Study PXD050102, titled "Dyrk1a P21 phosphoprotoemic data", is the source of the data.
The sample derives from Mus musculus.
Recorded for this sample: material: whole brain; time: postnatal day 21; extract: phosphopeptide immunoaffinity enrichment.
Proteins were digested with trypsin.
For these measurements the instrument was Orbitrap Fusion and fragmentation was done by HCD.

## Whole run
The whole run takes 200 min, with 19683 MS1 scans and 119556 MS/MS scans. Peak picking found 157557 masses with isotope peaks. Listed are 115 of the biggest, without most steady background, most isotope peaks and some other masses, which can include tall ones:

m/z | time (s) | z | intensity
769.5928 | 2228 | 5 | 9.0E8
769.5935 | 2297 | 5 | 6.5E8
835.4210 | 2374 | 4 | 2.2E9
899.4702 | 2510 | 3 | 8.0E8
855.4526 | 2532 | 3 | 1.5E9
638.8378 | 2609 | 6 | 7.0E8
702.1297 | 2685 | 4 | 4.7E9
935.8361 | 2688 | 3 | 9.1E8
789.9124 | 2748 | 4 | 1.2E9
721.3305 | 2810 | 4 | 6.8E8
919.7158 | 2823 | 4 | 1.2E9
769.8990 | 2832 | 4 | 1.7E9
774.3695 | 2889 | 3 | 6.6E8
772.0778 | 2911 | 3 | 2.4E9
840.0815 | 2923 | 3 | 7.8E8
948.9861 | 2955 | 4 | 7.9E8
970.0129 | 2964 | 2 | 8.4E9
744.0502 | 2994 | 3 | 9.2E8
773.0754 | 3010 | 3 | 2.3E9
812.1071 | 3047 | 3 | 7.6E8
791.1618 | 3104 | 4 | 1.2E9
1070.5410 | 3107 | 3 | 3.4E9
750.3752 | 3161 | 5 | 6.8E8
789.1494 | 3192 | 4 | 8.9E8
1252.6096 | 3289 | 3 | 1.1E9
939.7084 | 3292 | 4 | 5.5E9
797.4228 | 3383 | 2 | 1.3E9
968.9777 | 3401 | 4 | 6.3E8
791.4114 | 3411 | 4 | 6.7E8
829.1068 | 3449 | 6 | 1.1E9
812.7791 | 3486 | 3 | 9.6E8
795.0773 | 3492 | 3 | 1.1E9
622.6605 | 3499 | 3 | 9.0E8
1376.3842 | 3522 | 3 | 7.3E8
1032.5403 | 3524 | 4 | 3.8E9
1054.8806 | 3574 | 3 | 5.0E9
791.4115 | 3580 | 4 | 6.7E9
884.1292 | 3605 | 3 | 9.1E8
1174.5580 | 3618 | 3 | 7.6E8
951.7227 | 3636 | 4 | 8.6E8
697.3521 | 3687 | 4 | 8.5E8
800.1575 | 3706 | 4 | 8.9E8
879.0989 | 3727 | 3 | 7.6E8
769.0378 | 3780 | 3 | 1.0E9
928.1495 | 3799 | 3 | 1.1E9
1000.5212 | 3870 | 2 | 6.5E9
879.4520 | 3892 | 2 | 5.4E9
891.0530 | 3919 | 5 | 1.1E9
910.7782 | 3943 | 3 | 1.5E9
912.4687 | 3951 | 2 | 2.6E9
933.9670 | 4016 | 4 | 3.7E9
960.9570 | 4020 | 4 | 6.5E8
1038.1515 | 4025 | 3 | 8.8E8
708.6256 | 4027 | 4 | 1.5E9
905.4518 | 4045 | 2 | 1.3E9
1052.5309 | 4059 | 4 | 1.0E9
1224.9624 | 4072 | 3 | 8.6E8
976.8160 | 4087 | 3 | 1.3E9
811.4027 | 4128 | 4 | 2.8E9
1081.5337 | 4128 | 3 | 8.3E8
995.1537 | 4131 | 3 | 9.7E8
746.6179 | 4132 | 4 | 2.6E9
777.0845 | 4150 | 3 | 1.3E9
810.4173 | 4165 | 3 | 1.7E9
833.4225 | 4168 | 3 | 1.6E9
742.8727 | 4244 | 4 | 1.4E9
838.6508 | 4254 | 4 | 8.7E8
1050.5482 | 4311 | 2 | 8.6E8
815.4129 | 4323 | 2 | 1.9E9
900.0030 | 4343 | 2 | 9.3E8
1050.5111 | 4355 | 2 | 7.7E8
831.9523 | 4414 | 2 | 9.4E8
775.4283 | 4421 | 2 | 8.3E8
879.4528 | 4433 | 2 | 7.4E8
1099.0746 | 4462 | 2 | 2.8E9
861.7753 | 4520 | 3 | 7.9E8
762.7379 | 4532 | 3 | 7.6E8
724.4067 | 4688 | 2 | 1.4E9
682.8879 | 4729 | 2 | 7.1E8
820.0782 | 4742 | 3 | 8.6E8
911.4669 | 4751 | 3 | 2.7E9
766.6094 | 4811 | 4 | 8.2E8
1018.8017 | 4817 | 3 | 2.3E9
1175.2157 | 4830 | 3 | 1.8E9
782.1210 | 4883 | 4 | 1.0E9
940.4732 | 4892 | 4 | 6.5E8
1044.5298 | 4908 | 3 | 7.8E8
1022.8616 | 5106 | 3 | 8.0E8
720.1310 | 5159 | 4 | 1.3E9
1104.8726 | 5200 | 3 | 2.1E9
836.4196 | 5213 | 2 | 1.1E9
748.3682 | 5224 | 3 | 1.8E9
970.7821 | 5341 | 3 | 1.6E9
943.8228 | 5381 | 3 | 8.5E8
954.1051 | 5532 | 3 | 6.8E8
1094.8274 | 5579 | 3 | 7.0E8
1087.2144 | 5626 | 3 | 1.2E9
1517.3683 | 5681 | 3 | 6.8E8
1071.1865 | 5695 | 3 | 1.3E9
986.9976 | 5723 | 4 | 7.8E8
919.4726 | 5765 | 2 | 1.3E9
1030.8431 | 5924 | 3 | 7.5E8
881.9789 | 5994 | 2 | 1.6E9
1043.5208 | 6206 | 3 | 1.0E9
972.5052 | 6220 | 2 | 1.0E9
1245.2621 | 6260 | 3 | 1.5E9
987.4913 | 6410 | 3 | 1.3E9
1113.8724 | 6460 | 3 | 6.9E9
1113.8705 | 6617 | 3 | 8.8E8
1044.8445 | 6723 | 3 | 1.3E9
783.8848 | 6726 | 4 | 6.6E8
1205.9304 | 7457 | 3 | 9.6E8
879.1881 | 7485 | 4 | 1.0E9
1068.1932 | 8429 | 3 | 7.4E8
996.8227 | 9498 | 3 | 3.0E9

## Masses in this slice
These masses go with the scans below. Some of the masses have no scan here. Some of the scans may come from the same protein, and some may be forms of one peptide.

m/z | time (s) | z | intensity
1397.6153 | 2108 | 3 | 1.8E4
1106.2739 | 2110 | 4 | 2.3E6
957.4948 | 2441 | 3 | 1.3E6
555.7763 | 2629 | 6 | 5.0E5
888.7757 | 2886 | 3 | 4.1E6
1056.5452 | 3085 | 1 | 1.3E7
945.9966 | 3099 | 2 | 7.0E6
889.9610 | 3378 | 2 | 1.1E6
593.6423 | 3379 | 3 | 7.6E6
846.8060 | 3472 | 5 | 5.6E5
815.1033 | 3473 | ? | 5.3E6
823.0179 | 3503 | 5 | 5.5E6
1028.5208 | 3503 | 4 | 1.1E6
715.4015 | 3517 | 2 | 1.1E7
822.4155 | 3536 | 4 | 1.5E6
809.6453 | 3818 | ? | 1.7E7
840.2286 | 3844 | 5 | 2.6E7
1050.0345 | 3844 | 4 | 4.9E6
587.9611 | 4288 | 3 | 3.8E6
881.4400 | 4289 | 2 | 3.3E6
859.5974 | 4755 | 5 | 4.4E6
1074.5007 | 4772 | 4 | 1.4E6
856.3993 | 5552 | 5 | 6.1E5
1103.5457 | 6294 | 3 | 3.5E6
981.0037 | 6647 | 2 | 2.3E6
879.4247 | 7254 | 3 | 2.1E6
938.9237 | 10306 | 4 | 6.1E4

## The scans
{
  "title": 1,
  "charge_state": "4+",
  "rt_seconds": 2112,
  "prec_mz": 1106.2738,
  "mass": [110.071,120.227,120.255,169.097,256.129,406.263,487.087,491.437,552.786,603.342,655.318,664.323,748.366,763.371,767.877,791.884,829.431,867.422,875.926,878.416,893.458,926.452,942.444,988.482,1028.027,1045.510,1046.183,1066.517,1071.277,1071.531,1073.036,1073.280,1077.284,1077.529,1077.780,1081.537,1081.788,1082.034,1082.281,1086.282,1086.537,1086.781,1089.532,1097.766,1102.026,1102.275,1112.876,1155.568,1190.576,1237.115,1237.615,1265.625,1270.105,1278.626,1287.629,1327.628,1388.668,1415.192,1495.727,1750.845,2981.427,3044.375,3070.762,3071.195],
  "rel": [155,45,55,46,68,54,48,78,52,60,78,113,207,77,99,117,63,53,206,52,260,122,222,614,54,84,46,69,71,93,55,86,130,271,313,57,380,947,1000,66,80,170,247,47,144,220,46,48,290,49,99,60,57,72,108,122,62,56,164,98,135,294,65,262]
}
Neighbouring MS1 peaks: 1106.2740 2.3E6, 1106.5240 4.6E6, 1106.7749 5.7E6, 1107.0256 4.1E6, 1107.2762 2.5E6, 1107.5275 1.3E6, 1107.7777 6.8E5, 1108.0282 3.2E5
Proposed peptide: (+304.21)-TQS(+79.97)EESRPQSLQQPATSTTETPASPAHTTPQTQNTSGR, fair, 80%; or (+304.21)-TQSEES(+79.97)RPQSLQQPATSTTETPASPAHTTPQTQNTSGR, speculative, 10%; or anything else, speculative, 10%
Explained peaks for the leading candidate: y7 = 763.371, y9 = 988.482, y10 = 1089.532, y11 = 1190.576, y12 = 1327.628, y12(2+) = 664.323, y14 = 1495.727, y14(2+) = 748.366, y15(2+) = 791.884, y17 = 1750.845, y17(2+) = 875.926, y18(2+) = 926.452, y25(2+) = 1270.105, b1 = 406.263, b12(2+) = 878.416, b13(2+) = 942.444, y12-H2O(2+) = 655.318, y17-NH3(2+) = 867.422, b3-H3PO4 = 603.342, b7-H3PO4(2+) = 552.786, b12-H3PO4(2+) = 829.431, b13-H3PO4(2+) = 893.458, b16-H3PO4(2+) = 1028.027, b20-H3PO4(2+) = 1237.115, b21-H3PO4(2+) = 1287.629, b24-H3PO4(2+) = 1415.192, prec-H3PO4(4+) = 1081.788, prec-NH3(4+) = 1102.026, internal PA = 169.097, internal PAS = 256.129, imm. H = 110.071, prec-H3PO4(4+) M+1 = 1082.034, prec-H3PO4(4+) M+2 = 1082.281, prec-NH3(4+) M+1 = 1102.275, b20-H3PO4(2+) M+1 = 1237.615

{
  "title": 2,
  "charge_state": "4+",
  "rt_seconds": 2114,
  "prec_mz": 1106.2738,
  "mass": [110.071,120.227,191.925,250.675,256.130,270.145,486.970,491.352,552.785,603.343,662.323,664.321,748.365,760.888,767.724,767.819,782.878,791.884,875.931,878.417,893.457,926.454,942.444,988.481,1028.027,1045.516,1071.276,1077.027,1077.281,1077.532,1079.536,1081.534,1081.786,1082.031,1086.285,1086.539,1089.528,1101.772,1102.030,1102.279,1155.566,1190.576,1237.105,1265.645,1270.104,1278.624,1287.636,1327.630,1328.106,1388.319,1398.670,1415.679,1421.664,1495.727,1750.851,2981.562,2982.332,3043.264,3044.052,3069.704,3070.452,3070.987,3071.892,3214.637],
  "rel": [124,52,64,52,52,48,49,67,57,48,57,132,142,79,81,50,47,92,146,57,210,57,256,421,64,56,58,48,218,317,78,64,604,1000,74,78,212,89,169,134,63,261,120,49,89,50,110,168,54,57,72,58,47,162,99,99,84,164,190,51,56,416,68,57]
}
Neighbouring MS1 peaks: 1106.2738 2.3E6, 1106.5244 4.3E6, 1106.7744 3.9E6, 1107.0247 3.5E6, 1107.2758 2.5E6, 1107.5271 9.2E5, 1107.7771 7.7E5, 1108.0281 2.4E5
Proposed peptide: (+304.21)-T(+79.97)QSEESRPQSLQQPATSTTETPASPAHTTPQTQNTSGR, tentative, 55%; or (+304.21)-TQS(+79.97)EESRPQSLQQPATSTTETPASPAHTTPQTQNTSGR, speculative, 30%; or anything else, speculative, 15%
Explained peaks for the leading candidate: y6 = 662.323, y9 = 988.481, y10 = 1089.528, y11 = 1190.576, y12 = 1327.630, y12(2+) = 664.321, y13 = 1398.670, y14 = 1495.727, y14(2+) = 748.365, y15(2+) = 791.884, y17 = 1750.851, y17(2+) = 875.931, y18(2+) = 926.454, y25(2+) = 1270.104, b12(2+) = 878.417, b13(2+) = 942.444, y15-H2O(2+) = 782.878, b3-H3PO4 = 603.343, b7-H3PO4(2+) = 552.785, b13-H3PO4(2+) = 893.457, b16-H3PO4(2+) = 1028.027, b20-H3PO4(2+) = 1237.105, b21-H3PO4(2+) = 1287.636, b21-NH3(2+) = 1328.106, prec-H3PO4(4+) = 1081.786, prec-H2O(4+) = 1101.772, internal PAS = 256.130, internal PAT = 270.145, imm. H = 110.071, prec-H3PO4(4+) M+1 = 1082.031, prec-H2O(4+) M+1 = 1102.030, prec-H2O(4+) M+2 = 1102.279

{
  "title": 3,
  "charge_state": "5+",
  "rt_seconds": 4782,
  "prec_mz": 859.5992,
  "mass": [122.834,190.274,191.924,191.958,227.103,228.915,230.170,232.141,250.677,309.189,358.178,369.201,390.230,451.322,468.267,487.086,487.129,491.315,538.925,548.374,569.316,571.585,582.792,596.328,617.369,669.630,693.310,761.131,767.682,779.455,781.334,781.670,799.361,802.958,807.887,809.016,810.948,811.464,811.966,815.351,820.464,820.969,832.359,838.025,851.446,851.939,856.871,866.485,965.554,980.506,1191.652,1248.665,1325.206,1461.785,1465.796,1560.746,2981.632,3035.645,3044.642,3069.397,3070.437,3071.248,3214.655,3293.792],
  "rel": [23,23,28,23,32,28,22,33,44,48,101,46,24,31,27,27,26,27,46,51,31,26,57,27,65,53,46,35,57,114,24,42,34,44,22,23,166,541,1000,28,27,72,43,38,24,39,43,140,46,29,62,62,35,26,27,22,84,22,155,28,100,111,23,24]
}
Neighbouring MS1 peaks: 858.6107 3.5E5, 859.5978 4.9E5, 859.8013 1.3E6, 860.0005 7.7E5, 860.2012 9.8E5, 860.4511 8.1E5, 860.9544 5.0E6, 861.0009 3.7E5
Proposed peptide: (+304.21)-SRS(+79.97)PPSVS(+79.97)PTHDPQSAMDTSLQGAM(+15.99)GPEVSPLTVHGR, tentative, 55%; or (+304.21)-S(+79.97)RSPPSVS(+79.97)PTHDPQSAMDTSLQGAM(+15.99)GPEVSPLTVHGR, speculative, 15%; or (+304.21)-SRS(+79.97)PPS(+79.97)VSPTHDPQSAMDTSLQGAM(+15.99)GPEVSPLTVHGR, speculative, 15%; or anything else, speculative, 15%
Explained peaks for the leading candidate: y2 = 232.141, y3 = 369.201, y4 = 468.267, y5 = 569.316, y7 = 779.455, y7(2+) = 390.230, y8 = 866.485, y9 = 965.554, y11 = 1191.652, y11(2+) = 596.328, y12 = 1248.665, b3(2+) = 358.178, b11(2+) = 799.361, b12(2+) = 856.871, b12(3+) = 571.585, b18(3+) = 781.334, b3-H3PO4 = 617.369, b3-H3PO4(2+) = 309.189, b8-H3PO4(2+) = 582.792, b12-H3PO4(2+) = 807.887, b18(3+) M+1 = 781.670

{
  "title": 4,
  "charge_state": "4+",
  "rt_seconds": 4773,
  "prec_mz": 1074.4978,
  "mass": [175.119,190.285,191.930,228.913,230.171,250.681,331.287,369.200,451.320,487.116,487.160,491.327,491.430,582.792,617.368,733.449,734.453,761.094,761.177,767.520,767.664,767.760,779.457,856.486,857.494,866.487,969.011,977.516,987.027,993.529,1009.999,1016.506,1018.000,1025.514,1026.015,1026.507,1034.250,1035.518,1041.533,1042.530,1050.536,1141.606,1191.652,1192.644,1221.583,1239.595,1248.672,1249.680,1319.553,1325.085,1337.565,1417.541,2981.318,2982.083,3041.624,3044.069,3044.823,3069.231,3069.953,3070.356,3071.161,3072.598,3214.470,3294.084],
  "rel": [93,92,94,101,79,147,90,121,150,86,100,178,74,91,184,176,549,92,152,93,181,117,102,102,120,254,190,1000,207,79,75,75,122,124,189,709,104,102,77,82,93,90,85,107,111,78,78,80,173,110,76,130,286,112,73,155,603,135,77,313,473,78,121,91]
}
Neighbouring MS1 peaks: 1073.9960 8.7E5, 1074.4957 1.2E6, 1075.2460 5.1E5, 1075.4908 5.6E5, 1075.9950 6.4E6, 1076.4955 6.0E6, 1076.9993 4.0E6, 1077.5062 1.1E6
Proposed peptide: (+304.21)-SRS(+79.97)PPSVS(+79.97)PTHDPQSAM(+15.99)DTSLQGAMGPEVSPLTVHGR selected as M+1, tentative, 50%; or (+304.21)-S(+79.97)RSPPSVS(+79.97)PTHDPQSAM(+15.99)DTSLQGAMGPEVSPLTVHGR selected as M+1, speculative, 15%; or (+304.21)-SRS(+79.97)PPS(+79.97)VSPTHDPQSAM(+15.99)DTSLQGAMGPEVSPLTVHGR selected as M+1, speculative, 10%; or anything else, speculative, 25%
Explained peaks for the leading candidate: y1 = 175.119, y3 = 369.200, y7 = 779.457, y8 = 866.487, y11 = 1191.652, y12 = 1248.672, y19(2+) = 969.011, y20(2+) = 1026.507, y20-NH3(2+) = 1018.000, b3-H3PO4 = 617.368, b8-H3PO4(2+) = 582.792, y12 M+1 = 1249.680

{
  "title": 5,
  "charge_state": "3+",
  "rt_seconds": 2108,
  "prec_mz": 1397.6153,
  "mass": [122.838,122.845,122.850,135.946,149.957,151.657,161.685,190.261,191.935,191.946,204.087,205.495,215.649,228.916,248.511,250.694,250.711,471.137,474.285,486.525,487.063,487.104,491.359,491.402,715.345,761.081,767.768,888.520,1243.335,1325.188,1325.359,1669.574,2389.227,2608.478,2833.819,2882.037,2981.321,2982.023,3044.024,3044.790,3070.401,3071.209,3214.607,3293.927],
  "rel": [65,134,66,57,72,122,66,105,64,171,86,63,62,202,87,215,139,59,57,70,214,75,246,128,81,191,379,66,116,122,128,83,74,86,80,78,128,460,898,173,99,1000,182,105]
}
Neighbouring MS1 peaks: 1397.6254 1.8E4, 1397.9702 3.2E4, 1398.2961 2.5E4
Proposed peptide: unassigned

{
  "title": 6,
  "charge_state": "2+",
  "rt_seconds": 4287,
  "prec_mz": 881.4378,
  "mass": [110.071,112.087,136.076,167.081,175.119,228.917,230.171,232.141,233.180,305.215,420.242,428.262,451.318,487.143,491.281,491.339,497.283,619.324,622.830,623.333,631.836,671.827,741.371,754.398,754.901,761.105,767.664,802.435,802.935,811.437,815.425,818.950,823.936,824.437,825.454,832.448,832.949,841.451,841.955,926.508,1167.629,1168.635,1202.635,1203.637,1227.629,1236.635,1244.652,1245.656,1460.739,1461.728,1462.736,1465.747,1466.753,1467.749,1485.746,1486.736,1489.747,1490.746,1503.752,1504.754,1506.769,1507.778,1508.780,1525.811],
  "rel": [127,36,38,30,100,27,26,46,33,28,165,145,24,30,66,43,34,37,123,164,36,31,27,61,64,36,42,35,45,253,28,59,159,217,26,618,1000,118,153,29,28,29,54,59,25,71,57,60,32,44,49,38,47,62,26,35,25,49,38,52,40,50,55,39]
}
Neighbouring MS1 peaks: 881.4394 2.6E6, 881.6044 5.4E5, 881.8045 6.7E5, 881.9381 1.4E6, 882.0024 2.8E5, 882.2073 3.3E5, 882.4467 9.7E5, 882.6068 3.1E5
Proposed peptide: (+304.21)-DAPFFRES(+79.97)PVGR, firm, 99%
Explained peaks: y1 = 175.119, y2 = 232.141, y4 = 428.262, y11(2+) = 671.827, b1 = 420.242, b2 = 491.281, y5-H3PO4 = 497.283, y11-H3PO4 = 1244.652, y11-H3PO4(2+) = 622.830, b8-H3PO4 = 1236.635, prec-H3PO4(2+) = 832.448, imm. R-NH3 = 112.087, whole tag = 305.215, y11-H3PO4(2+) M+1 = 623.333, prec-H3PO4(2+) M+1 = 832.949, y11-H3PO4 M+1 = 1245.656

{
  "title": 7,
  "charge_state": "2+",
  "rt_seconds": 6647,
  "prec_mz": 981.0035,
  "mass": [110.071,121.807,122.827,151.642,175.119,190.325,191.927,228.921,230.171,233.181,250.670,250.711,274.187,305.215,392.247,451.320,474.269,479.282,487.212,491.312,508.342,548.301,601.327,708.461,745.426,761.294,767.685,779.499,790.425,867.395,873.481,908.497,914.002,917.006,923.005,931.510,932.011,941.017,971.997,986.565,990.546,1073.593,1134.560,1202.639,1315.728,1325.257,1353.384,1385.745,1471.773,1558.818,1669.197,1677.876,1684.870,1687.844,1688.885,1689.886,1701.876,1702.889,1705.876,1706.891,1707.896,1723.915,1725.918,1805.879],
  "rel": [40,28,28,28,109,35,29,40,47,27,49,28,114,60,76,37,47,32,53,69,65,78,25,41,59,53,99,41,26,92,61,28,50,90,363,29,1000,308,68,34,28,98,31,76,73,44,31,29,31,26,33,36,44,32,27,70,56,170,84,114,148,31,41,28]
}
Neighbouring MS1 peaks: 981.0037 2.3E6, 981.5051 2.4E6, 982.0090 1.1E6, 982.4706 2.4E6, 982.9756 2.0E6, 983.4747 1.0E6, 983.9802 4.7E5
Proposed peptide: (+304.21)-SSS(+79.97)LESLQTAVAEVR, good, 95%
Explained peaks: y1 = 175.119, y2 = 274.187, y4 = 474.269, y7 = 745.426, y8 = 873.481, y9 = 986.565, y10 = 1073.593, y11 = 1202.639, y12 = 1315.728, b1 = 392.247, b2 = 479.282, y14-H3PO4 = 1471.773, b3-H3PO4 = 548.301, b5-H3PO4 = 790.425, b7-H3PO4 = 990.546, b14-H3PO4 = 1688.885, prec-H3PO4(2+) = 932.011, prec-H2O(2+) = 971.997, whole tag = 305.215

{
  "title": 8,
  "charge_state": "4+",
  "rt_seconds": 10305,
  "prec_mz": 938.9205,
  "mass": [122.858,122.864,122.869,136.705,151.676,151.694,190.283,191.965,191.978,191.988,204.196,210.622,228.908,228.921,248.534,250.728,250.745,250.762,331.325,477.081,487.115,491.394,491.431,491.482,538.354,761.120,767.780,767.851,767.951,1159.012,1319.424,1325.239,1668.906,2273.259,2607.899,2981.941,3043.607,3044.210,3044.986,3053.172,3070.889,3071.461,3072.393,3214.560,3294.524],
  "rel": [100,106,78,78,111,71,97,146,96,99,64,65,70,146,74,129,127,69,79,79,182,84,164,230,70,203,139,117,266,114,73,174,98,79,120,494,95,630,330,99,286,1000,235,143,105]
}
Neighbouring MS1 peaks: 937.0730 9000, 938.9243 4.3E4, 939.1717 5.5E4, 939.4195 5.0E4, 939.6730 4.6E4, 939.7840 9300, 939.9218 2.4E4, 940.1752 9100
Proposed peptide: not identified

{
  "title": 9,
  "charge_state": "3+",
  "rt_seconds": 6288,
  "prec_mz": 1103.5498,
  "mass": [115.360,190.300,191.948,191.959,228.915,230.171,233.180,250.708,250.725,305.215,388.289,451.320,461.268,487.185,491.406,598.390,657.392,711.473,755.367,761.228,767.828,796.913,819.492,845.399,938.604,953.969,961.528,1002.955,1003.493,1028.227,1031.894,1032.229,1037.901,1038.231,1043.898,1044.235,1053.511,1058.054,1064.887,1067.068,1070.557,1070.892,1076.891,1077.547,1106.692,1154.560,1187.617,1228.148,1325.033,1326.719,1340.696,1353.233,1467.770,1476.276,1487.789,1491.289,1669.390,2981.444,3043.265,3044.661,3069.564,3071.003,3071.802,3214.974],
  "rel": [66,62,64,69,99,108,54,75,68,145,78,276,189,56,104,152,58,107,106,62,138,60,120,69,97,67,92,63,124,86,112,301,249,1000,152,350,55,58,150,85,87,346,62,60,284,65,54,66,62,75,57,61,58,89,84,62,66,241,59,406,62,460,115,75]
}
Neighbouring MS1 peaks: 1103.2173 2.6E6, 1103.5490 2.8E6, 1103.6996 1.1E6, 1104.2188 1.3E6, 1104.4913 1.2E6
Proposed peptide: (+304.21)-SS(+79.97)PVPRS(+79.97)PDREDGEEVPAGGILFK(+304.21) selected as M+1, fair, 75%; or (+304.21)-S(+79.97)SPVPRS(+79.97)PDREDGEEVPAGGILFK(+304.21) selected as M+1, speculative, 15%
Explained peaks for the leading candidate: y1 = 451.320, y2 = 598.390, y3 = 711.473, y6 = 938.604, y8 = 1106.692, y17(2+) = 1067.068, b4 = 755.367, y17-H2O(2+) = 1058.054, y20-H3PO4(2+) = 1228.148, b2-H3PO4 = 461.268, b4-H3PO4 = 657.392, b7-H3PO4 = 1077.547, b12-H3PO4(2+) = 845.399, b15-H3PO4(2+) = 1002.955, prec-H3PO4(3+) = 1070.557, whole tag = 305.215, prec-H3PO4(3+) M+1 = 1070.892

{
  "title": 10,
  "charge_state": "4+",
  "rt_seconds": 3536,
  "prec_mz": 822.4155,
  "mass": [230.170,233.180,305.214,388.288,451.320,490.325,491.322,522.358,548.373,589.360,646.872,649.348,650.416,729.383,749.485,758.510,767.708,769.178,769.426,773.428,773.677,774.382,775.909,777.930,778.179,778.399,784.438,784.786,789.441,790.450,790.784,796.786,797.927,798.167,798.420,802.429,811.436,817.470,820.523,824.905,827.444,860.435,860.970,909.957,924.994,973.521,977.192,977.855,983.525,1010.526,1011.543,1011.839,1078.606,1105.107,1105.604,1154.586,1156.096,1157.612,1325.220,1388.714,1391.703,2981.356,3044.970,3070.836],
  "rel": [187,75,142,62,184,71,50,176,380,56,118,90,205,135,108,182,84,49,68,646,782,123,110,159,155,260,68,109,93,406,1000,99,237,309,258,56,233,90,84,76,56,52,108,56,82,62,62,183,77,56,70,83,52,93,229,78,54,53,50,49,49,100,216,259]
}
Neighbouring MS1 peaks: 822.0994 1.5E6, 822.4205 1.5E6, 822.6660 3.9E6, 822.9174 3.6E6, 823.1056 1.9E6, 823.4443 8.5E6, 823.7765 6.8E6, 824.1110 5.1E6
Proposed peptide: (+304.21)-AASDSC(+57.02)K(+304.21)EPVANS(+79.97)REAS(+79.97)PLPK(+304.21), good, 90%
Explained peaks: y1 = 451.320, y2 = 548.373, y4 = 758.510, b4 = 649.348, b8(2+) = 729.383, b10(2+) = 827.444, prec-H3PO4(4+) = 797.927, whole tag = 305.214

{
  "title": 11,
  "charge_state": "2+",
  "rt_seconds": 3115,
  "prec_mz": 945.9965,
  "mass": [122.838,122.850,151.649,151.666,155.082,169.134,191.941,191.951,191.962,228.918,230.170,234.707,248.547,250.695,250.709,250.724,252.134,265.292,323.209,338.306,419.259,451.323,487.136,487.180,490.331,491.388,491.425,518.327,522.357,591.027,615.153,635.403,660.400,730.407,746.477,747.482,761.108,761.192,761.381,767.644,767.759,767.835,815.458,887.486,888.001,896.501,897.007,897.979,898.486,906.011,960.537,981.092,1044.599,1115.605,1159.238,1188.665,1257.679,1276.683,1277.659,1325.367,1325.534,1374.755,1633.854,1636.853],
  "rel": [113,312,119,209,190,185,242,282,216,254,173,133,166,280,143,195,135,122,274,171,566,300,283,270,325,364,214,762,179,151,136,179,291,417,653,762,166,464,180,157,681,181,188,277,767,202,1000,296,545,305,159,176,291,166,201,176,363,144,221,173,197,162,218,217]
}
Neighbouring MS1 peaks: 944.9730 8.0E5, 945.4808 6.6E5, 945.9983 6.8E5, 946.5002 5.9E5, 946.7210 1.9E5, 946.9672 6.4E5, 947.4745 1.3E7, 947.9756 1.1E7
Proposed peptide: (+304.21)-NVPAEGSGVSS(+79.97)AK(+304.21), fair, 70%; or (+304.21)-NVPAEGSGVS(+79.97)SAK(+304.21), speculative, 25%
Explained peaks for the leading candidate: y1 = 451.323, y2 = 522.357, b1 = 419.259, b2 = 518.327, b5 = 815.458, b9 = 1115.605, y12-H3PO4 = 1374.755, a2 = 490.331, prec-H3PO4(2+) = 897.007

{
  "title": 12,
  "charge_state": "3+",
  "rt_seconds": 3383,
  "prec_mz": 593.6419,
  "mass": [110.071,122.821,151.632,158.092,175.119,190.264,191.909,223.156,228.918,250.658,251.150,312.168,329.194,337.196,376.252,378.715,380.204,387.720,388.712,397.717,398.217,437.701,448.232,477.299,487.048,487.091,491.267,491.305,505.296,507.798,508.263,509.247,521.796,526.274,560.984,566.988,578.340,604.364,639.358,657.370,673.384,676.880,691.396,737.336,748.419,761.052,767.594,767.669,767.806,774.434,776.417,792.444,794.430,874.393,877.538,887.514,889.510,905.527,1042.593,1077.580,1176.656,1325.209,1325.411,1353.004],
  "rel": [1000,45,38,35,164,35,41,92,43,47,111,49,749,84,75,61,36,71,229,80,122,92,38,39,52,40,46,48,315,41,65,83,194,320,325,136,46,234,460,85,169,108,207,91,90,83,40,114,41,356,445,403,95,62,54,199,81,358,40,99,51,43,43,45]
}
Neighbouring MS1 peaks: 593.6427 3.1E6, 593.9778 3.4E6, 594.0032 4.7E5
Proposed peptide: (+304.21)-AEVSTIHLQS(+79.97)PGR, firm, 99%
Explained peaks: y1 = 175.119, y3 = 329.194, y6 = 737.336, y7 = 874.393, y7(2+) = 437.701, b1 = 376.252, b2 = 505.296, b3 = 604.364, b4 = 691.396, b5 = 792.444, b6 = 905.527, b7 = 1042.593, b7(2+) = 521.796, b8(2+) = 578.340, y1-NH3 = 158.092, y3-NH3 = 312.168, y4-H3PO4 = 398.217, y5-H3PO4 = 526.274, y6-H3PO4 = 639.358, y7-H3PO4 = 776.417, y7-H3PO4(2+) = 388.712, y8-H3PO4 = 889.510, y10-H3PO4 = 1077.580, y11-H3PO4 = 1176.656, b4-H2O = 673.384, b5-H2O = 774.434, b6-H2O = 887.514, b10-H3PO4(2+) = 676.880, a2 = 477.299, a6 = 877.538, prec-H3PO4(3+) = 560.984, internal IH-CO = 223.156, internal IH = 251.150, imm. H = 110.071

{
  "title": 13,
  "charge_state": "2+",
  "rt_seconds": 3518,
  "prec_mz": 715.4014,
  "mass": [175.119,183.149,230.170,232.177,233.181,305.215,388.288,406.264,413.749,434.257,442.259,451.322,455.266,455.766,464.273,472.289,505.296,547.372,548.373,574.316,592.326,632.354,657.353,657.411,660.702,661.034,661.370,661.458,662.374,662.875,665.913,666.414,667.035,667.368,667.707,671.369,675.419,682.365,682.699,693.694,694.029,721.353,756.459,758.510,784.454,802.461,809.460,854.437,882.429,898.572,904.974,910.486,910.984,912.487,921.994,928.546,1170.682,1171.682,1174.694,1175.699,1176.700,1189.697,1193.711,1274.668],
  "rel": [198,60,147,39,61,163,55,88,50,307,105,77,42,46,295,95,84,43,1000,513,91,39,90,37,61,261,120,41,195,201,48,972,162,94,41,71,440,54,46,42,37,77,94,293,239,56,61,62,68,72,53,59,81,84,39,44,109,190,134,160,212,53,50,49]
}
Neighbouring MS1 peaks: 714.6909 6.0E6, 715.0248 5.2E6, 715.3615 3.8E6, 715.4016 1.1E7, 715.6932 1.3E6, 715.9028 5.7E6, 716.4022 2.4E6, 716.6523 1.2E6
Relative to scan 10, this peptide measures about 1856.84 Da lighter. The peaks in common include that scan's y1, y2 and y4.
Proposed peptide: (+304.21)-EAS(+79.97)PLPK(+304.21), good, 90%
Explained peaks: y1 = 451.322, y2 = 548.373, y3 = 661.458, y4 = 758.510, b1 = 434.257, b2 = 505.296, b5 = 882.429, y6-H3PO4 = 898.572, b3-H3PO4 = 574.316, b4-H3PO4 = 671.369, b5-H3PO4 = 784.454, a1 = 406.264, a5 = 854.437, prec-H3PO4(2+) = 666.414, whole tag = 305.215

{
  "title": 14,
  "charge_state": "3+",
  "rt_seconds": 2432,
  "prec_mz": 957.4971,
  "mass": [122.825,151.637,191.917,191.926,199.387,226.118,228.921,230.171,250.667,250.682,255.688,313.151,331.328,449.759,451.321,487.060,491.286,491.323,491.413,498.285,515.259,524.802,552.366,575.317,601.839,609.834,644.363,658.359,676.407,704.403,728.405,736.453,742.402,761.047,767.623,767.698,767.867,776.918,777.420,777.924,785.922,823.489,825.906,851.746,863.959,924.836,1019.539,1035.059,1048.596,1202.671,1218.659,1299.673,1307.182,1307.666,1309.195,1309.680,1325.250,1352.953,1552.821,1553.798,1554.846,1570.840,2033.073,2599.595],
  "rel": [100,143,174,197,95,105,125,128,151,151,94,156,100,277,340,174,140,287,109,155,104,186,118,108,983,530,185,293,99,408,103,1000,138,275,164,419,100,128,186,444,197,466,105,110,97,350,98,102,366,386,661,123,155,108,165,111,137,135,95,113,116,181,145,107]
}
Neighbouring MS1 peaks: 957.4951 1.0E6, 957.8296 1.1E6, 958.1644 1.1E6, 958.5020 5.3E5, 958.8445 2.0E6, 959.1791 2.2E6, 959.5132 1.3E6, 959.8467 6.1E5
Proposed peptide: (+304.21)-NREPPPPGS(+79.97)PPASPGPQSPSTK(+304.21), firm, 99%
Explained peaks: y1 = 451.321, y2 = 552.366, y4 = 736.453, y5 = 823.489, y7 = 1048.596, y7(2+) = 524.802, y9 = 1202.671, y9(2+) = 601.839, y13 = 1554.846, y13(2+) = 777.924, b3 = 704.403, b5(2+) = 449.759, b6(2+) = 498.285, b8(2+) = 575.317, y19-H3PO4(2+) = 1035.059, b9-H3PO4 = 1218.659, b9-H3PO4(2+) = 609.834, b10-H3PO4(2+) = 658.359, b12-H3PO4(2+) = 742.402, b13-H3PO4 = 1570.840, b13-H3PO4(2+) = 785.922, b13-H2O(2+) = 825.906, a3 = 676.407, prec-H3PO4(3+) = 924.836, internal PQ = 226.118, internal PQS = 313.151

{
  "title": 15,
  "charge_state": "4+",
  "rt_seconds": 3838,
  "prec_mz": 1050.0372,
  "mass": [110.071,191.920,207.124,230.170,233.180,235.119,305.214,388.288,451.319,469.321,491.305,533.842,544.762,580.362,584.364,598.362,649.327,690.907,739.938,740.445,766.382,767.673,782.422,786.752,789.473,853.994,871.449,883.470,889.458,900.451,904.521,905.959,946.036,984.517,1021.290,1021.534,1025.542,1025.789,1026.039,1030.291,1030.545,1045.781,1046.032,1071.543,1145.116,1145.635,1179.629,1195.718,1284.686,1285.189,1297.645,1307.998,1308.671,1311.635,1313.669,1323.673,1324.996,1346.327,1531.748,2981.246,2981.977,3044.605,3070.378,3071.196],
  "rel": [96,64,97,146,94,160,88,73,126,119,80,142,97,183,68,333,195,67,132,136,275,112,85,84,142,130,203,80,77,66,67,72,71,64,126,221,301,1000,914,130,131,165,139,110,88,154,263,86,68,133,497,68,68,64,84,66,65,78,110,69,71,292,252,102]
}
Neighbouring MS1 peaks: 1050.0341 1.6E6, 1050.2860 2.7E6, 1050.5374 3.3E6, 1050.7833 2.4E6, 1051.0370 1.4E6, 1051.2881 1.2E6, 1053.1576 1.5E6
Proposed peptide: (+304.21)-SK(+304.21)IEEPSVVETTHQDS(+79.97)PLPHPESTTSDEK(+304.21), firm, 98%
Explained peaks: y1 = 451.319, y2 = 580.362, y4 = 782.422, y5 = 883.470, y6 = 984.517, y7 = 1071.543, y9 = 1297.645, y9(2+) = 649.327, y11 = 1531.748, y11(2+) = 766.382, y13(2+) = 871.449, b3(2+) = 469.321, b4(2+) = 533.842, b5 = 1195.718, b5(2+) = 598.362, b8(2+) = 739.938, b9(2+) = 789.473, b10(2+) = 853.994, b11(2+) = 904.521, b15(2+) = 1145.116, b18(3+) = 889.458, y14-H3PO4(2+) = 905.959, b12-H2O(2+) = 946.036, b16-H3PO4(2+) = 1179.629, b18-H3PO4(2+) = 1284.686, prec-H3PO4(4+) = 1025.542, prec-NH3(4+) = 1045.781, internal PH-CO = 207.124, internal PH = 235.119, imm. H = 110.071, whole tag = 305.214, b8(2+) M+1 = 740.445, prec-H3PO4(4+) M+1 = 1025.789, prec-H3PO4(4+) M+2 = 1026.039, prec-NH3(4+) M+1 = 1046.032, b18-H3PO4(2+) M+1 = 1285.189

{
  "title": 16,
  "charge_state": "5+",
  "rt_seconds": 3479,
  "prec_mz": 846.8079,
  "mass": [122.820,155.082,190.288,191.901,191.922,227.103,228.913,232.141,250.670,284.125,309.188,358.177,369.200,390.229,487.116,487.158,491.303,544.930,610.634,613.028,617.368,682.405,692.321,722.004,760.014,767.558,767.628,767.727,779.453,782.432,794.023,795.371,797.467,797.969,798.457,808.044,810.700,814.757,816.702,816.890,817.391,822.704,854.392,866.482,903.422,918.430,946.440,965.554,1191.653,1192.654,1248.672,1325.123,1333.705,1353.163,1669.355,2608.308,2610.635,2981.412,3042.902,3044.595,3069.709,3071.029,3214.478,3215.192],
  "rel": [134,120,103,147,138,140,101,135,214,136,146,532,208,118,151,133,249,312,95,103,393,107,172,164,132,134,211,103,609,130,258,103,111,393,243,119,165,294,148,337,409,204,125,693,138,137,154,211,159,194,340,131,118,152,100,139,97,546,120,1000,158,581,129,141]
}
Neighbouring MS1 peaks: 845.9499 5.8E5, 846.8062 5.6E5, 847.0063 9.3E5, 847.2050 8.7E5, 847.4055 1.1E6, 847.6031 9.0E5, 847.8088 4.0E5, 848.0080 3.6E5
Proposed peptide: (+304.21)-SRS(+79.97)PPSVSPTHDPQSAM(+15.99)DTSLQGAM(+15.99)GPEVSPLTVHGR, tentative, 60%; or (+304.21)-S(+79.97)RSPPSVSPTHDPQSAM(+15.99)DTSLQGAM(+15.99)GPEVSPLTVHGR, speculative, 30%
Explained peaks for the leading candidate: y2 = 232.141, y3 = 369.200, y6 = 682.405, y7 = 779.453, y7(2+) = 390.229, y8 = 866.482, y9 = 965.554, y11 = 1191.653, y12 = 1248.672, b3(2+) = 358.177, b12(2+) = 816.890, b12(3+) = 544.930, b18(3+) = 760.014, b20(3+) = 822.704, b3-H3PO4 = 617.368, b3-H3PO4(2+) = 309.188, b4-NH3 = 795.371, internal GPE = 284.125, b12(2+) M+1 = 817.391, y11 M+1 = 1192.654

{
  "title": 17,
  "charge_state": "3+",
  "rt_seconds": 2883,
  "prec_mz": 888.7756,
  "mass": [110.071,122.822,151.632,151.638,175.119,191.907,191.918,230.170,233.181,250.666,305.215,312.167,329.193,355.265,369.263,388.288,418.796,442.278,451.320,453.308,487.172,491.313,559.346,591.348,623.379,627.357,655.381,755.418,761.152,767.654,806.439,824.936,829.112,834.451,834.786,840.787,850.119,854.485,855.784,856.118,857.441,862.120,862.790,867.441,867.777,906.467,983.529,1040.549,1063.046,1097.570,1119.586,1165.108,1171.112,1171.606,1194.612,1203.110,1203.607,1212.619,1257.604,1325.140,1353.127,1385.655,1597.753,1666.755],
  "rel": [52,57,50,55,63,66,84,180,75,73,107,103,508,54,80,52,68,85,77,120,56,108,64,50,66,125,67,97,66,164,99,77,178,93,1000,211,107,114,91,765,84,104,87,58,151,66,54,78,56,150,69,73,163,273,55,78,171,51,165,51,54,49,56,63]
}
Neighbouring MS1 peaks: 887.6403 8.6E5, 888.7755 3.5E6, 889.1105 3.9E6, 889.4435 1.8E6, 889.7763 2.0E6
Proposed peptide: (+304.21)-K(+304.21)VS(+79.97)M(+15.99)EQC(+57.02)GGEVQGQIPGR, firm, 99%
Explained peaks: y1 = 175.119, y3 = 329.193, y4 = 442.278, y6 = 627.357, y7 = 755.418, y8 = 854.485, y9 = 983.529, y10 = 1040.549, y11 = 1097.570, y12 = 1257.604, y13 = 1385.655, b1(2+) = 369.263, b2(2+) = 418.796, y3-NH3 = 312.167, b3-H3PO4(2+) = 453.308, b5-H3PO4(2+) = 591.348, b6-H3PO4(2+) = 655.381, b11-H3PO4(2+) = 906.467, b14-H3PO4(2+) = 1063.046, b15-H3PO4(2+) = 1119.586, prec-H3PO4(3+) = 856.118, prec-CH4SO(3+) = 867.441, whole tag = 305.215, prec-CH4SO(3+) M+1 = 867.777

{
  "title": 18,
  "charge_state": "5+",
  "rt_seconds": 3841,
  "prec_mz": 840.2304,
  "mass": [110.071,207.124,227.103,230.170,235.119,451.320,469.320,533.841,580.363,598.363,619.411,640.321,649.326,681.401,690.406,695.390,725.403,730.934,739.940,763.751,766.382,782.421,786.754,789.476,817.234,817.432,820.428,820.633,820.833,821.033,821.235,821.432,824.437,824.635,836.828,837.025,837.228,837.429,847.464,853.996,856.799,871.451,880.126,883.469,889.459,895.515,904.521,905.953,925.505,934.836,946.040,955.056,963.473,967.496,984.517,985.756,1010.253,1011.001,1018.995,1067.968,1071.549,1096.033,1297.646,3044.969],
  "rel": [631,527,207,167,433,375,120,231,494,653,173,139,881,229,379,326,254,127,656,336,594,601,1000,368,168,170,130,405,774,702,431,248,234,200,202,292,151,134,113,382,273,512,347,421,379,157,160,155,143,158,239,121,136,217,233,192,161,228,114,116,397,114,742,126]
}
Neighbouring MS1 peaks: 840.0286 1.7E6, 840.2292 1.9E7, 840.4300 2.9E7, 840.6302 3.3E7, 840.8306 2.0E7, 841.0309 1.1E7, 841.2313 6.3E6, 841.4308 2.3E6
Same neutral mass as scan 15, at another charge and at about the same time. Recurring here: scan 15's y4, y5, y6, y7, y9, y9(2+), y11(2+) and y13(2+).
Proposed peptide: (+304.21)-SK(+304.21)IEEPSVVETTHQDS(+79.97)PLPHPESTTSDEK(+304.21), firm, 99%
Explained peaks: y1 = 451.320, y2 = 580.363, y3 = 695.390, y4 = 782.421, y5 = 883.469, y6 = 984.517, y7 = 1071.549, y9 = 1297.646, y9(2+) = 649.326, y11(2+) = 766.382, y13(2+) = 871.451, b3(2+) = 469.320, b4(2+) = 533.841, b5(2+) = 598.363, b7(2+) = 690.406, b8(2+) = 739.940, b9(2+) = 789.476, b10(2+) = 853.996, b11(2+) = 904.521, b14(3+) = 725.403, b15(3+) = 763.751, b18(3+) = 889.459, b20(3+) = 967.496, y9-H2O(2+) = 640.321, y14-H3PO4(2+) = 905.953, y15-H3PO4(2+) = 963.473, y17-H3PO4(2+) = 1096.033, b7-H2O(2+) = 681.401, b8-H2O(2+) = 730.934, b11-H2O(2+) = 895.515, b12-H2O(2+) = 946.040, prec-H3PO4(5+) = 820.633, prec-NH3(5+) = 836.828, internal PH-CO = 207.124, internal EP = 227.103, internal PH = 235.119, imm. H = 110.071, prec-H3PO4(5+) M+1 = 820.833, prec-H3PO4(5+) M+2 = 821.033, prec-H3PO4(5+) M+3 = 821.235, prec-NH3(5+) M+1 = 837.025, prec-NH3(5+) M+2 = 837.228, prec-NH3(5+) M+3 = 837.429

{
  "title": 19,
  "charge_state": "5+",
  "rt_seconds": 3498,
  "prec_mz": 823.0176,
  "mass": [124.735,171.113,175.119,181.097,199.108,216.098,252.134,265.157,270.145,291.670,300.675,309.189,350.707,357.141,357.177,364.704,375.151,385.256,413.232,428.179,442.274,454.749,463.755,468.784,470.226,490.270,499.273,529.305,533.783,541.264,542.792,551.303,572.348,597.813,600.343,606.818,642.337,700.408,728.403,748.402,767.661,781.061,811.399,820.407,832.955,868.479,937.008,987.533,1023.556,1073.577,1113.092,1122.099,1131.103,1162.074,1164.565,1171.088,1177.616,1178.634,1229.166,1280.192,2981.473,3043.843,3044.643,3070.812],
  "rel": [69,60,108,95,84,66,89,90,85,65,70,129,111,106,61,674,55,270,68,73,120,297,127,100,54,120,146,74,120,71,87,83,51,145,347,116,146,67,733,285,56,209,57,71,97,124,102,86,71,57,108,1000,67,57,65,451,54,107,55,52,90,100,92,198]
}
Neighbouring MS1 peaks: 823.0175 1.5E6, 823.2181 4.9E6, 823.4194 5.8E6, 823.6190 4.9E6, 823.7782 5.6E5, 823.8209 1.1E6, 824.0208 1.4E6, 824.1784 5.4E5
Proposed peptide: (+304.21)-HSAQPTASQAGDTTIPTATHASAQALDRPTATVS(+79.97)PLR, fair, 75%; or (+304.21)-HSAQPTASQAGDTTIPTATHASAQALDRPTAT(+79.97)VSPLR, speculative, 10%; or (+304.21)-HSAQPTASQAGDTTIPTATHASAQALDRPT(+79.97)ATVSPLR, speculative, 5%; or (+304.21)-HSAQPTASQAGDTTIPTATHAS(+79.97)AQALDRPTATVSPLR, speculative, 5%
Explained peaks for the leading candidate: y1 = 175.119, y3 = 385.256, y10 = 1177.616, y22(2+) = 1171.088, y22(3+) = 781.061, b1 = 442.274, b2 = 529.305, b2(2+) = 265.157, b3 = 600.343, b3(2+) = 300.675, b4 = 728.403, b4(2+) = 364.704, b5(2+) = 413.232, b6(2+) = 463.755, b7(2+) = 499.273, b8(2+) = 542.792, b9(2+) = 606.818, b10(2+) = 642.337, y16-H3PO4(2+) = 832.955, y17-H3PO4(2+) = 868.479, y18-H3PO4(2+) = 937.008, y19-H3PO4(2+) = 987.533, y21-H3PO4(2+) = 1073.577, y22-H3PO4(2+) = 1122.099, y22-H2O(2+) = 1162.074, y23-H3PO4(2+) = 1178.634, y24-H3PO4(2+) = 1229.166, b3-H2O(2+) = 291.670, b6-H2O(2+) = 454.749, b7-H2O(2+) = 490.270, b8-H2O(2+) = 533.783, b9-H2O(2+) = 597.813, b14-H2O(2+) = 820.407, a3 = 572.348, a4 = 700.408, internal PT-CO = 171.113, internal PT-H2O = 181.097, internal PT = 199.108, internal SQ = 216.098, internal PTA-H2O = 252.134, internal PTA = 270.145, internal PTAS = 357.177, internal GDTT = 375.151

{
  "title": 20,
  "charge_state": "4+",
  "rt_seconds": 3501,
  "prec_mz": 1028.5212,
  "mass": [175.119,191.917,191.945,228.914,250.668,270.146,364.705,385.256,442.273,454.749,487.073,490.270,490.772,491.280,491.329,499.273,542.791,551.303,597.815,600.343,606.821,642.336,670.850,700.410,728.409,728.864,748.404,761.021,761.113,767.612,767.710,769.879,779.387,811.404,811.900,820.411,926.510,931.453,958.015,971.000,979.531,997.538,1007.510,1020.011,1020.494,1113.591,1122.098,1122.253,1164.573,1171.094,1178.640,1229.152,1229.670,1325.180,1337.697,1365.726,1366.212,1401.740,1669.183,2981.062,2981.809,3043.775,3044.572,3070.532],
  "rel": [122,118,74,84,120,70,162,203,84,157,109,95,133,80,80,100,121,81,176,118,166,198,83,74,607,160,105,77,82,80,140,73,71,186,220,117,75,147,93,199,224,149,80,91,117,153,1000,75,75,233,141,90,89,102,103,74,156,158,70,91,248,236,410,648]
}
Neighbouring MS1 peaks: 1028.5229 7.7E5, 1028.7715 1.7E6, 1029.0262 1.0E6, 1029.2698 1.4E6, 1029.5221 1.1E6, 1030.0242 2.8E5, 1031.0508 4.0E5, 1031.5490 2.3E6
Proposed peptide: (+304.21)-HSAQPTASQAGDTTIPTATHASAQALDRPTATVS(+79.97)PLR, tentative, 55%; or (+304.21)-HSAQPTASQAGDTTIPTATHAS(+79.97)AQALDRPTATVSPLR, speculative, 10%; or (+304.21)-HSAQPTASQAGDTTIPTAT(+79.97)HASAQALDRPTATVSPLR, speculative, 5%; or (+304.21)-HSAQPTASQAGDTTIPTATHASAQALDRPTAT(+79.97)VSPLR, speculative, 5%; or anything else, speculative, 25%
Explained peaks for the leading candidate: y1 = 175.119, y3 = 385.256, y22(2+) = 1171.094, b1 = 442.273, b3 = 600.343, b4 = 728.409, b4(2+) = 364.705, b6 = 926.510, b7 = 997.538, b7(2+) = 499.273, b8(2+) = 542.791, b9(2+) = 606.821, b10(2+) = 642.336, b11(2+) = 670.850, y22-H3PO4(2+) = 1122.098, y23-H3PO4(2+) = 1178.640, y24-H3PO4(2+) = 1229.152, y27-H3PO4(2+) = 1365.726, b6-H2O(2+) = 454.749, b7-H2O = 979.531, b7-H2O(2+) = 490.270, b9-H2O(2+) = 597.815, b13-H2O(2+) = 769.879, b14-H2O(2+) = 820.411, a4 = 700.410, internal PTA = 270.146

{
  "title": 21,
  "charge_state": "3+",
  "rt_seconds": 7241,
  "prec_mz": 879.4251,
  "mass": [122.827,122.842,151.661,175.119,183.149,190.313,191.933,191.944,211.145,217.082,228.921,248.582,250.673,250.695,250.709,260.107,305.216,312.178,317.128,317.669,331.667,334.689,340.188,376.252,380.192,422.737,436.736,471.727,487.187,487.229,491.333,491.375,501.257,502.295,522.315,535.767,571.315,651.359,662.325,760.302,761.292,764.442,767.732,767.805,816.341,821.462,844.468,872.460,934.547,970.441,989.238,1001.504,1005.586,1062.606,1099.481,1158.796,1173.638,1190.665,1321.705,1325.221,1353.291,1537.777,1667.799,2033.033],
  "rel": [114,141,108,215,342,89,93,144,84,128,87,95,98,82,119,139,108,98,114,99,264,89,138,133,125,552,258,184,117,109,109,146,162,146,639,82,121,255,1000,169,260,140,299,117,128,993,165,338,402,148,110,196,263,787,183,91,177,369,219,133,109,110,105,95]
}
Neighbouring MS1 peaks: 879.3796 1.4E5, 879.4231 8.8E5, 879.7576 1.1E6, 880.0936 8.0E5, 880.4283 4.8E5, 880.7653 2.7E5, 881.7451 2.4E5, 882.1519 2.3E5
Proposed peptide: (+304.21)-AGS(+79.97)C(+57.02)PIESEMQGAIGLEPLHR, firm, 99%
Explained peaks: y1 = 175.119, y2 = 312.178, y4 = 522.315, y5 = 651.359, y6 = 764.442, y7 = 821.462, y8 = 934.547, y9 = 1005.586, y10 = 1062.606, y11 = 1190.665, y12 = 1321.705, y14 = 1537.777, b1 = 376.252, b4 = 760.302, b6 = 970.441, b7 = 1099.481, y5-NH3(2+) = 317.669, y11-NH3 = 1173.638, b3-H3PO4 = 502.295, b4-H3PO4 = 662.325, b6-H3PO4 = 872.460, b7-H3PO4 = 1001.504, internal PI-CO = 183.149, internal PI = 211.145, internal ES = 217.082, internal MQ = 260.107, internal MQG = 317.128, internal PIE = 340.188, whole tag = 305.216

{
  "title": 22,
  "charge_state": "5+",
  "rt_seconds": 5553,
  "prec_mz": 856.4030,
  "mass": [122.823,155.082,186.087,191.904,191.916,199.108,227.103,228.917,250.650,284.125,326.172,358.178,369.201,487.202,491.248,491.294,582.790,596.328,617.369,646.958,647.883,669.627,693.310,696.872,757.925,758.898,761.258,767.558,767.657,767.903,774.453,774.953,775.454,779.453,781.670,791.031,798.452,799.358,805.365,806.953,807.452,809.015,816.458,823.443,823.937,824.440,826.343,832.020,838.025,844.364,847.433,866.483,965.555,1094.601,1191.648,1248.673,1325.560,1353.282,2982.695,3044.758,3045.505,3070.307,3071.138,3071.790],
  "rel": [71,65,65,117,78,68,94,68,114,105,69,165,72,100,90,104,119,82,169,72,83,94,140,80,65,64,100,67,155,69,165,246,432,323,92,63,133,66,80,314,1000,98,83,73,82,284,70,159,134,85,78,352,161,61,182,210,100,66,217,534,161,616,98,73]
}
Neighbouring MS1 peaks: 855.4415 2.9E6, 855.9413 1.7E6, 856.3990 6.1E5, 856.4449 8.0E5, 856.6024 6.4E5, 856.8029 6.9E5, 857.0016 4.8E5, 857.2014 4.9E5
Proposed peptide: (+304.21)-SRS(+79.97)PPSVS(+79.97)PTHDPQSAMDTSLQGAMGPEVSPLTVHGR, tentative, 45%; or (+304.21)-S(+79.97)RSPPSVS(+79.97)PTHDPQSAMDTSLQGAMGPEVSPLTVHGR, speculative, 25%; or (+304.21)-SRS(+79.97)PPS(+79.97)VSPTHDPQSAMDTSLQGAMGPEVSPLTVHGR, speculative, 10%; or anything else, speculative, 20%
Explained peaks for the leading candidate: y3 = 369.201, y7 = 779.453, y8 = 866.483, y9 = 965.555, y10 = 1094.601, y11 = 1191.648, y11(2+) = 596.328, y12 = 1248.673, b3(2+) = 358.178, b11(2+) = 799.358, b3-H3PO4 = 617.369, b8-H3PO4(2+) = 582.790, b26-NH3 = 3070.307, internal GPE = 284.125, internal PEV = 326.172

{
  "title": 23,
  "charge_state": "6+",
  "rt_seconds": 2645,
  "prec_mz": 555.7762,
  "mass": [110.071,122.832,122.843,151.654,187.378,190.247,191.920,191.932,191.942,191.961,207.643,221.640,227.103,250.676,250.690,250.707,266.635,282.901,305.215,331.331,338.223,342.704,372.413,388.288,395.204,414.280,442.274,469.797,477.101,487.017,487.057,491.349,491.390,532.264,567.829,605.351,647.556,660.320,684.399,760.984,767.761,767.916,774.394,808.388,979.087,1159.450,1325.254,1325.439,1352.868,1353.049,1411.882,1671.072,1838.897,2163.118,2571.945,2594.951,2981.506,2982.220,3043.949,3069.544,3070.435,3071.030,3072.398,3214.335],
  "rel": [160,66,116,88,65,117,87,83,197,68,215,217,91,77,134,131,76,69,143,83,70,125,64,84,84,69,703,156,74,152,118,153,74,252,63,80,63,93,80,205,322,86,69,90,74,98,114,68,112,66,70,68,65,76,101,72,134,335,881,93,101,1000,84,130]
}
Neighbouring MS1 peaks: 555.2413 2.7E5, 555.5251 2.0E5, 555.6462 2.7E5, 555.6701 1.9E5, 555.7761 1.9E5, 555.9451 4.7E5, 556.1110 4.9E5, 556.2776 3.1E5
Proposed peptide: (+304.21)-HIEPELAGRDS(+79.97)PVRAEM(+15.99)PGNLQHYGR, tentative, 60%; or anything else, tentative, 40%
Explained peaks: y3 = 395.204, y4 = 532.264, y4(2+) = 266.635, y5 = 660.320, b1 = 442.274, b1(2+) = 221.640, b3 = 684.399, b3(2+) = 342.704, a1 = 414.280, imm. H = 110.071, whole tag = 305.215

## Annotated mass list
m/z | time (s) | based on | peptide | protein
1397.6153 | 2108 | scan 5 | no label | -
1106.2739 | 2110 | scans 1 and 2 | (+304.21)-TQS(+79.97)EESRPQSLQQPATSTTETPASPAHTTPQTQNTSGR (site uncertain) | Atf2
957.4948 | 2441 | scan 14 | (+304.21)-NREPPPPGS(+79.97)PPASPGPQSPSTK(+304.21) | Rgl3
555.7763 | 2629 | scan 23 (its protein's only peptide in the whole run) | (+304.21)-HIEPELAGRDS(+79.97)PVRAEM(+15.99)PGNLQHYGR (uncertain) | Ccz1, if the peptide is right (rests on one peptide)
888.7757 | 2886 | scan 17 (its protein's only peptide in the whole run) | (+304.21)-K(+304.21)VS(+79.97)M(+15.99)EQC(+57.02)GGEVQGQIPGR | Dlgap4 (rests on one peptide)
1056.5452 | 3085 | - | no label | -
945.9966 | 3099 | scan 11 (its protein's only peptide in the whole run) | (+304.21)-NVPAEGSGVSS(+79.97)AK(+304.21) (site uncertain) | Adra1a (rests on one peptide)
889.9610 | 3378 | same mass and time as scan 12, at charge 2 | (+304.21)-AEVSTIHLQS(+79.97)PGR | Synm
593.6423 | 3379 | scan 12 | (+304.21)-AEVSTIHLQS(+79.97)PGR | Synm
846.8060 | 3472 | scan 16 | (+304.21)-SRS(+79.97)PPSVSPTHDPQSAM(+15.99)DTSLQGAM(+15.99)GPEVSPLTVHGR (site uncertain) | Sh3rf3
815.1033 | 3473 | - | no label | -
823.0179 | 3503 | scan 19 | (+304.21)-HSAQPTASQAGDTTIPTATHASAQALDRPTATVS(+79.97)PLR (site uncertain) | Sh3rf3
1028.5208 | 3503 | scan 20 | (+304.21)-HSAQPTASQAGDTTIPTATHASAQALDRPTATVS(+79.97)PLR (uncertain) | Sh3rf3, if the peptide is right
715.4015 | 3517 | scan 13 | (+304.21)-EAS(+79.97)PLPK(+304.21) | Znf532
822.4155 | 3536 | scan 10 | (+304.21)-AASDSC(+57.02)K(+304.21)EPVANS(+79.97)REAS(+79.97)PLPK(+304.21) | Znf532
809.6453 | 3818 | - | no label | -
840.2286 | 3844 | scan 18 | (+304.21)-SK(+304.21)IEEPSVVETTHQDS(+79.97)PLPHPESTTSDEK(+304.21) | Atf2
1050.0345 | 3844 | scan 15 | (+304.21)-SK(+304.21)IEEPSVVETTHQDS(+79.97)PLPHPESTTSDEK(+304.21) | Atf2
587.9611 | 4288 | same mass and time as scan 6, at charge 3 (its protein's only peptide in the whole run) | (+304.21)-DAPFFRES(+79.97)PVGR | Pphln1 (rests on one peptide)
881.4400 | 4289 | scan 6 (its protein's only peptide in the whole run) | (+304.21)-DAPFFRES(+79.97)PVGR | Pphln1 (rests on one peptide)
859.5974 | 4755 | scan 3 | (+304.21)-SRS(+79.97)PPSVS(+79.97)PTHDPQSAMDTSLQGAM(+15.99)GPEVSPLTVHGR (uncertain) | Sh3rf3, if the peptide is right
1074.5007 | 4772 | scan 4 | (+304.21)-SRS(+79.97)PPSVS(+79.97)PTHDPQSAM(+15.99)DTSLQGAMGPEVSPLTVHGR selected as M+1 (uncertain) | Sh3rf3, if the peptide is right
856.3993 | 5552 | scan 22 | (+304.21)-SRS(+79.97)PPSVS(+79.97)PTHDPQSAMDTSLQGAMGPEVSPLTVHGR (only a guess) | Sh3rf3, if the peptide is right
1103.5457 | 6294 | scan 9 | (+304.21)-SS(+79.97)PVPRS(+79.97)PDREDGEEVPAGGILFK(+304.21) selected as M+1 (site uncertain) | Synm
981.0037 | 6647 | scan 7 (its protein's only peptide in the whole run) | (+304.21)-SSS(+79.97)LESLQTAVAEVR | Pard3b (rests on one peptide)
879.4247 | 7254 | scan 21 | (+304.21)-AGS(+79.97)C(+57.02)PIESEMQGAIGLEPLHR | Sh3rf3
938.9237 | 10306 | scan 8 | no label | -

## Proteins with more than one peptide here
- Scans 1, 2, 15 and 18: 2 peptides of Cyclic AMP-dependent transcription factor ATF-2 (Atf2, P16951). These scans cover residues 103-131 and 287-324 of its 487 residues.
- Scans 9 and 12: 2 peptides of Synemin (Synm, Q70IV5). These scans cover residues 590-602 and 1043-1066 of its 1561 residues.
- Scans 10 and 13: 2 peptides of Zinc finger protein 532 (Znf532, Q6NXK2). These scans cover residues 281-301 of its 1036 residues.
- Scans 16, 19 and 21: 3 peptides of E3 ubiquitin-protein ligase SH3RF3 (Sh3rf3, Q8C120). These scans cover residues 588-624 and 731-788 of its 878 residues. Scans 3, 4, 20 and 22 may belong here too.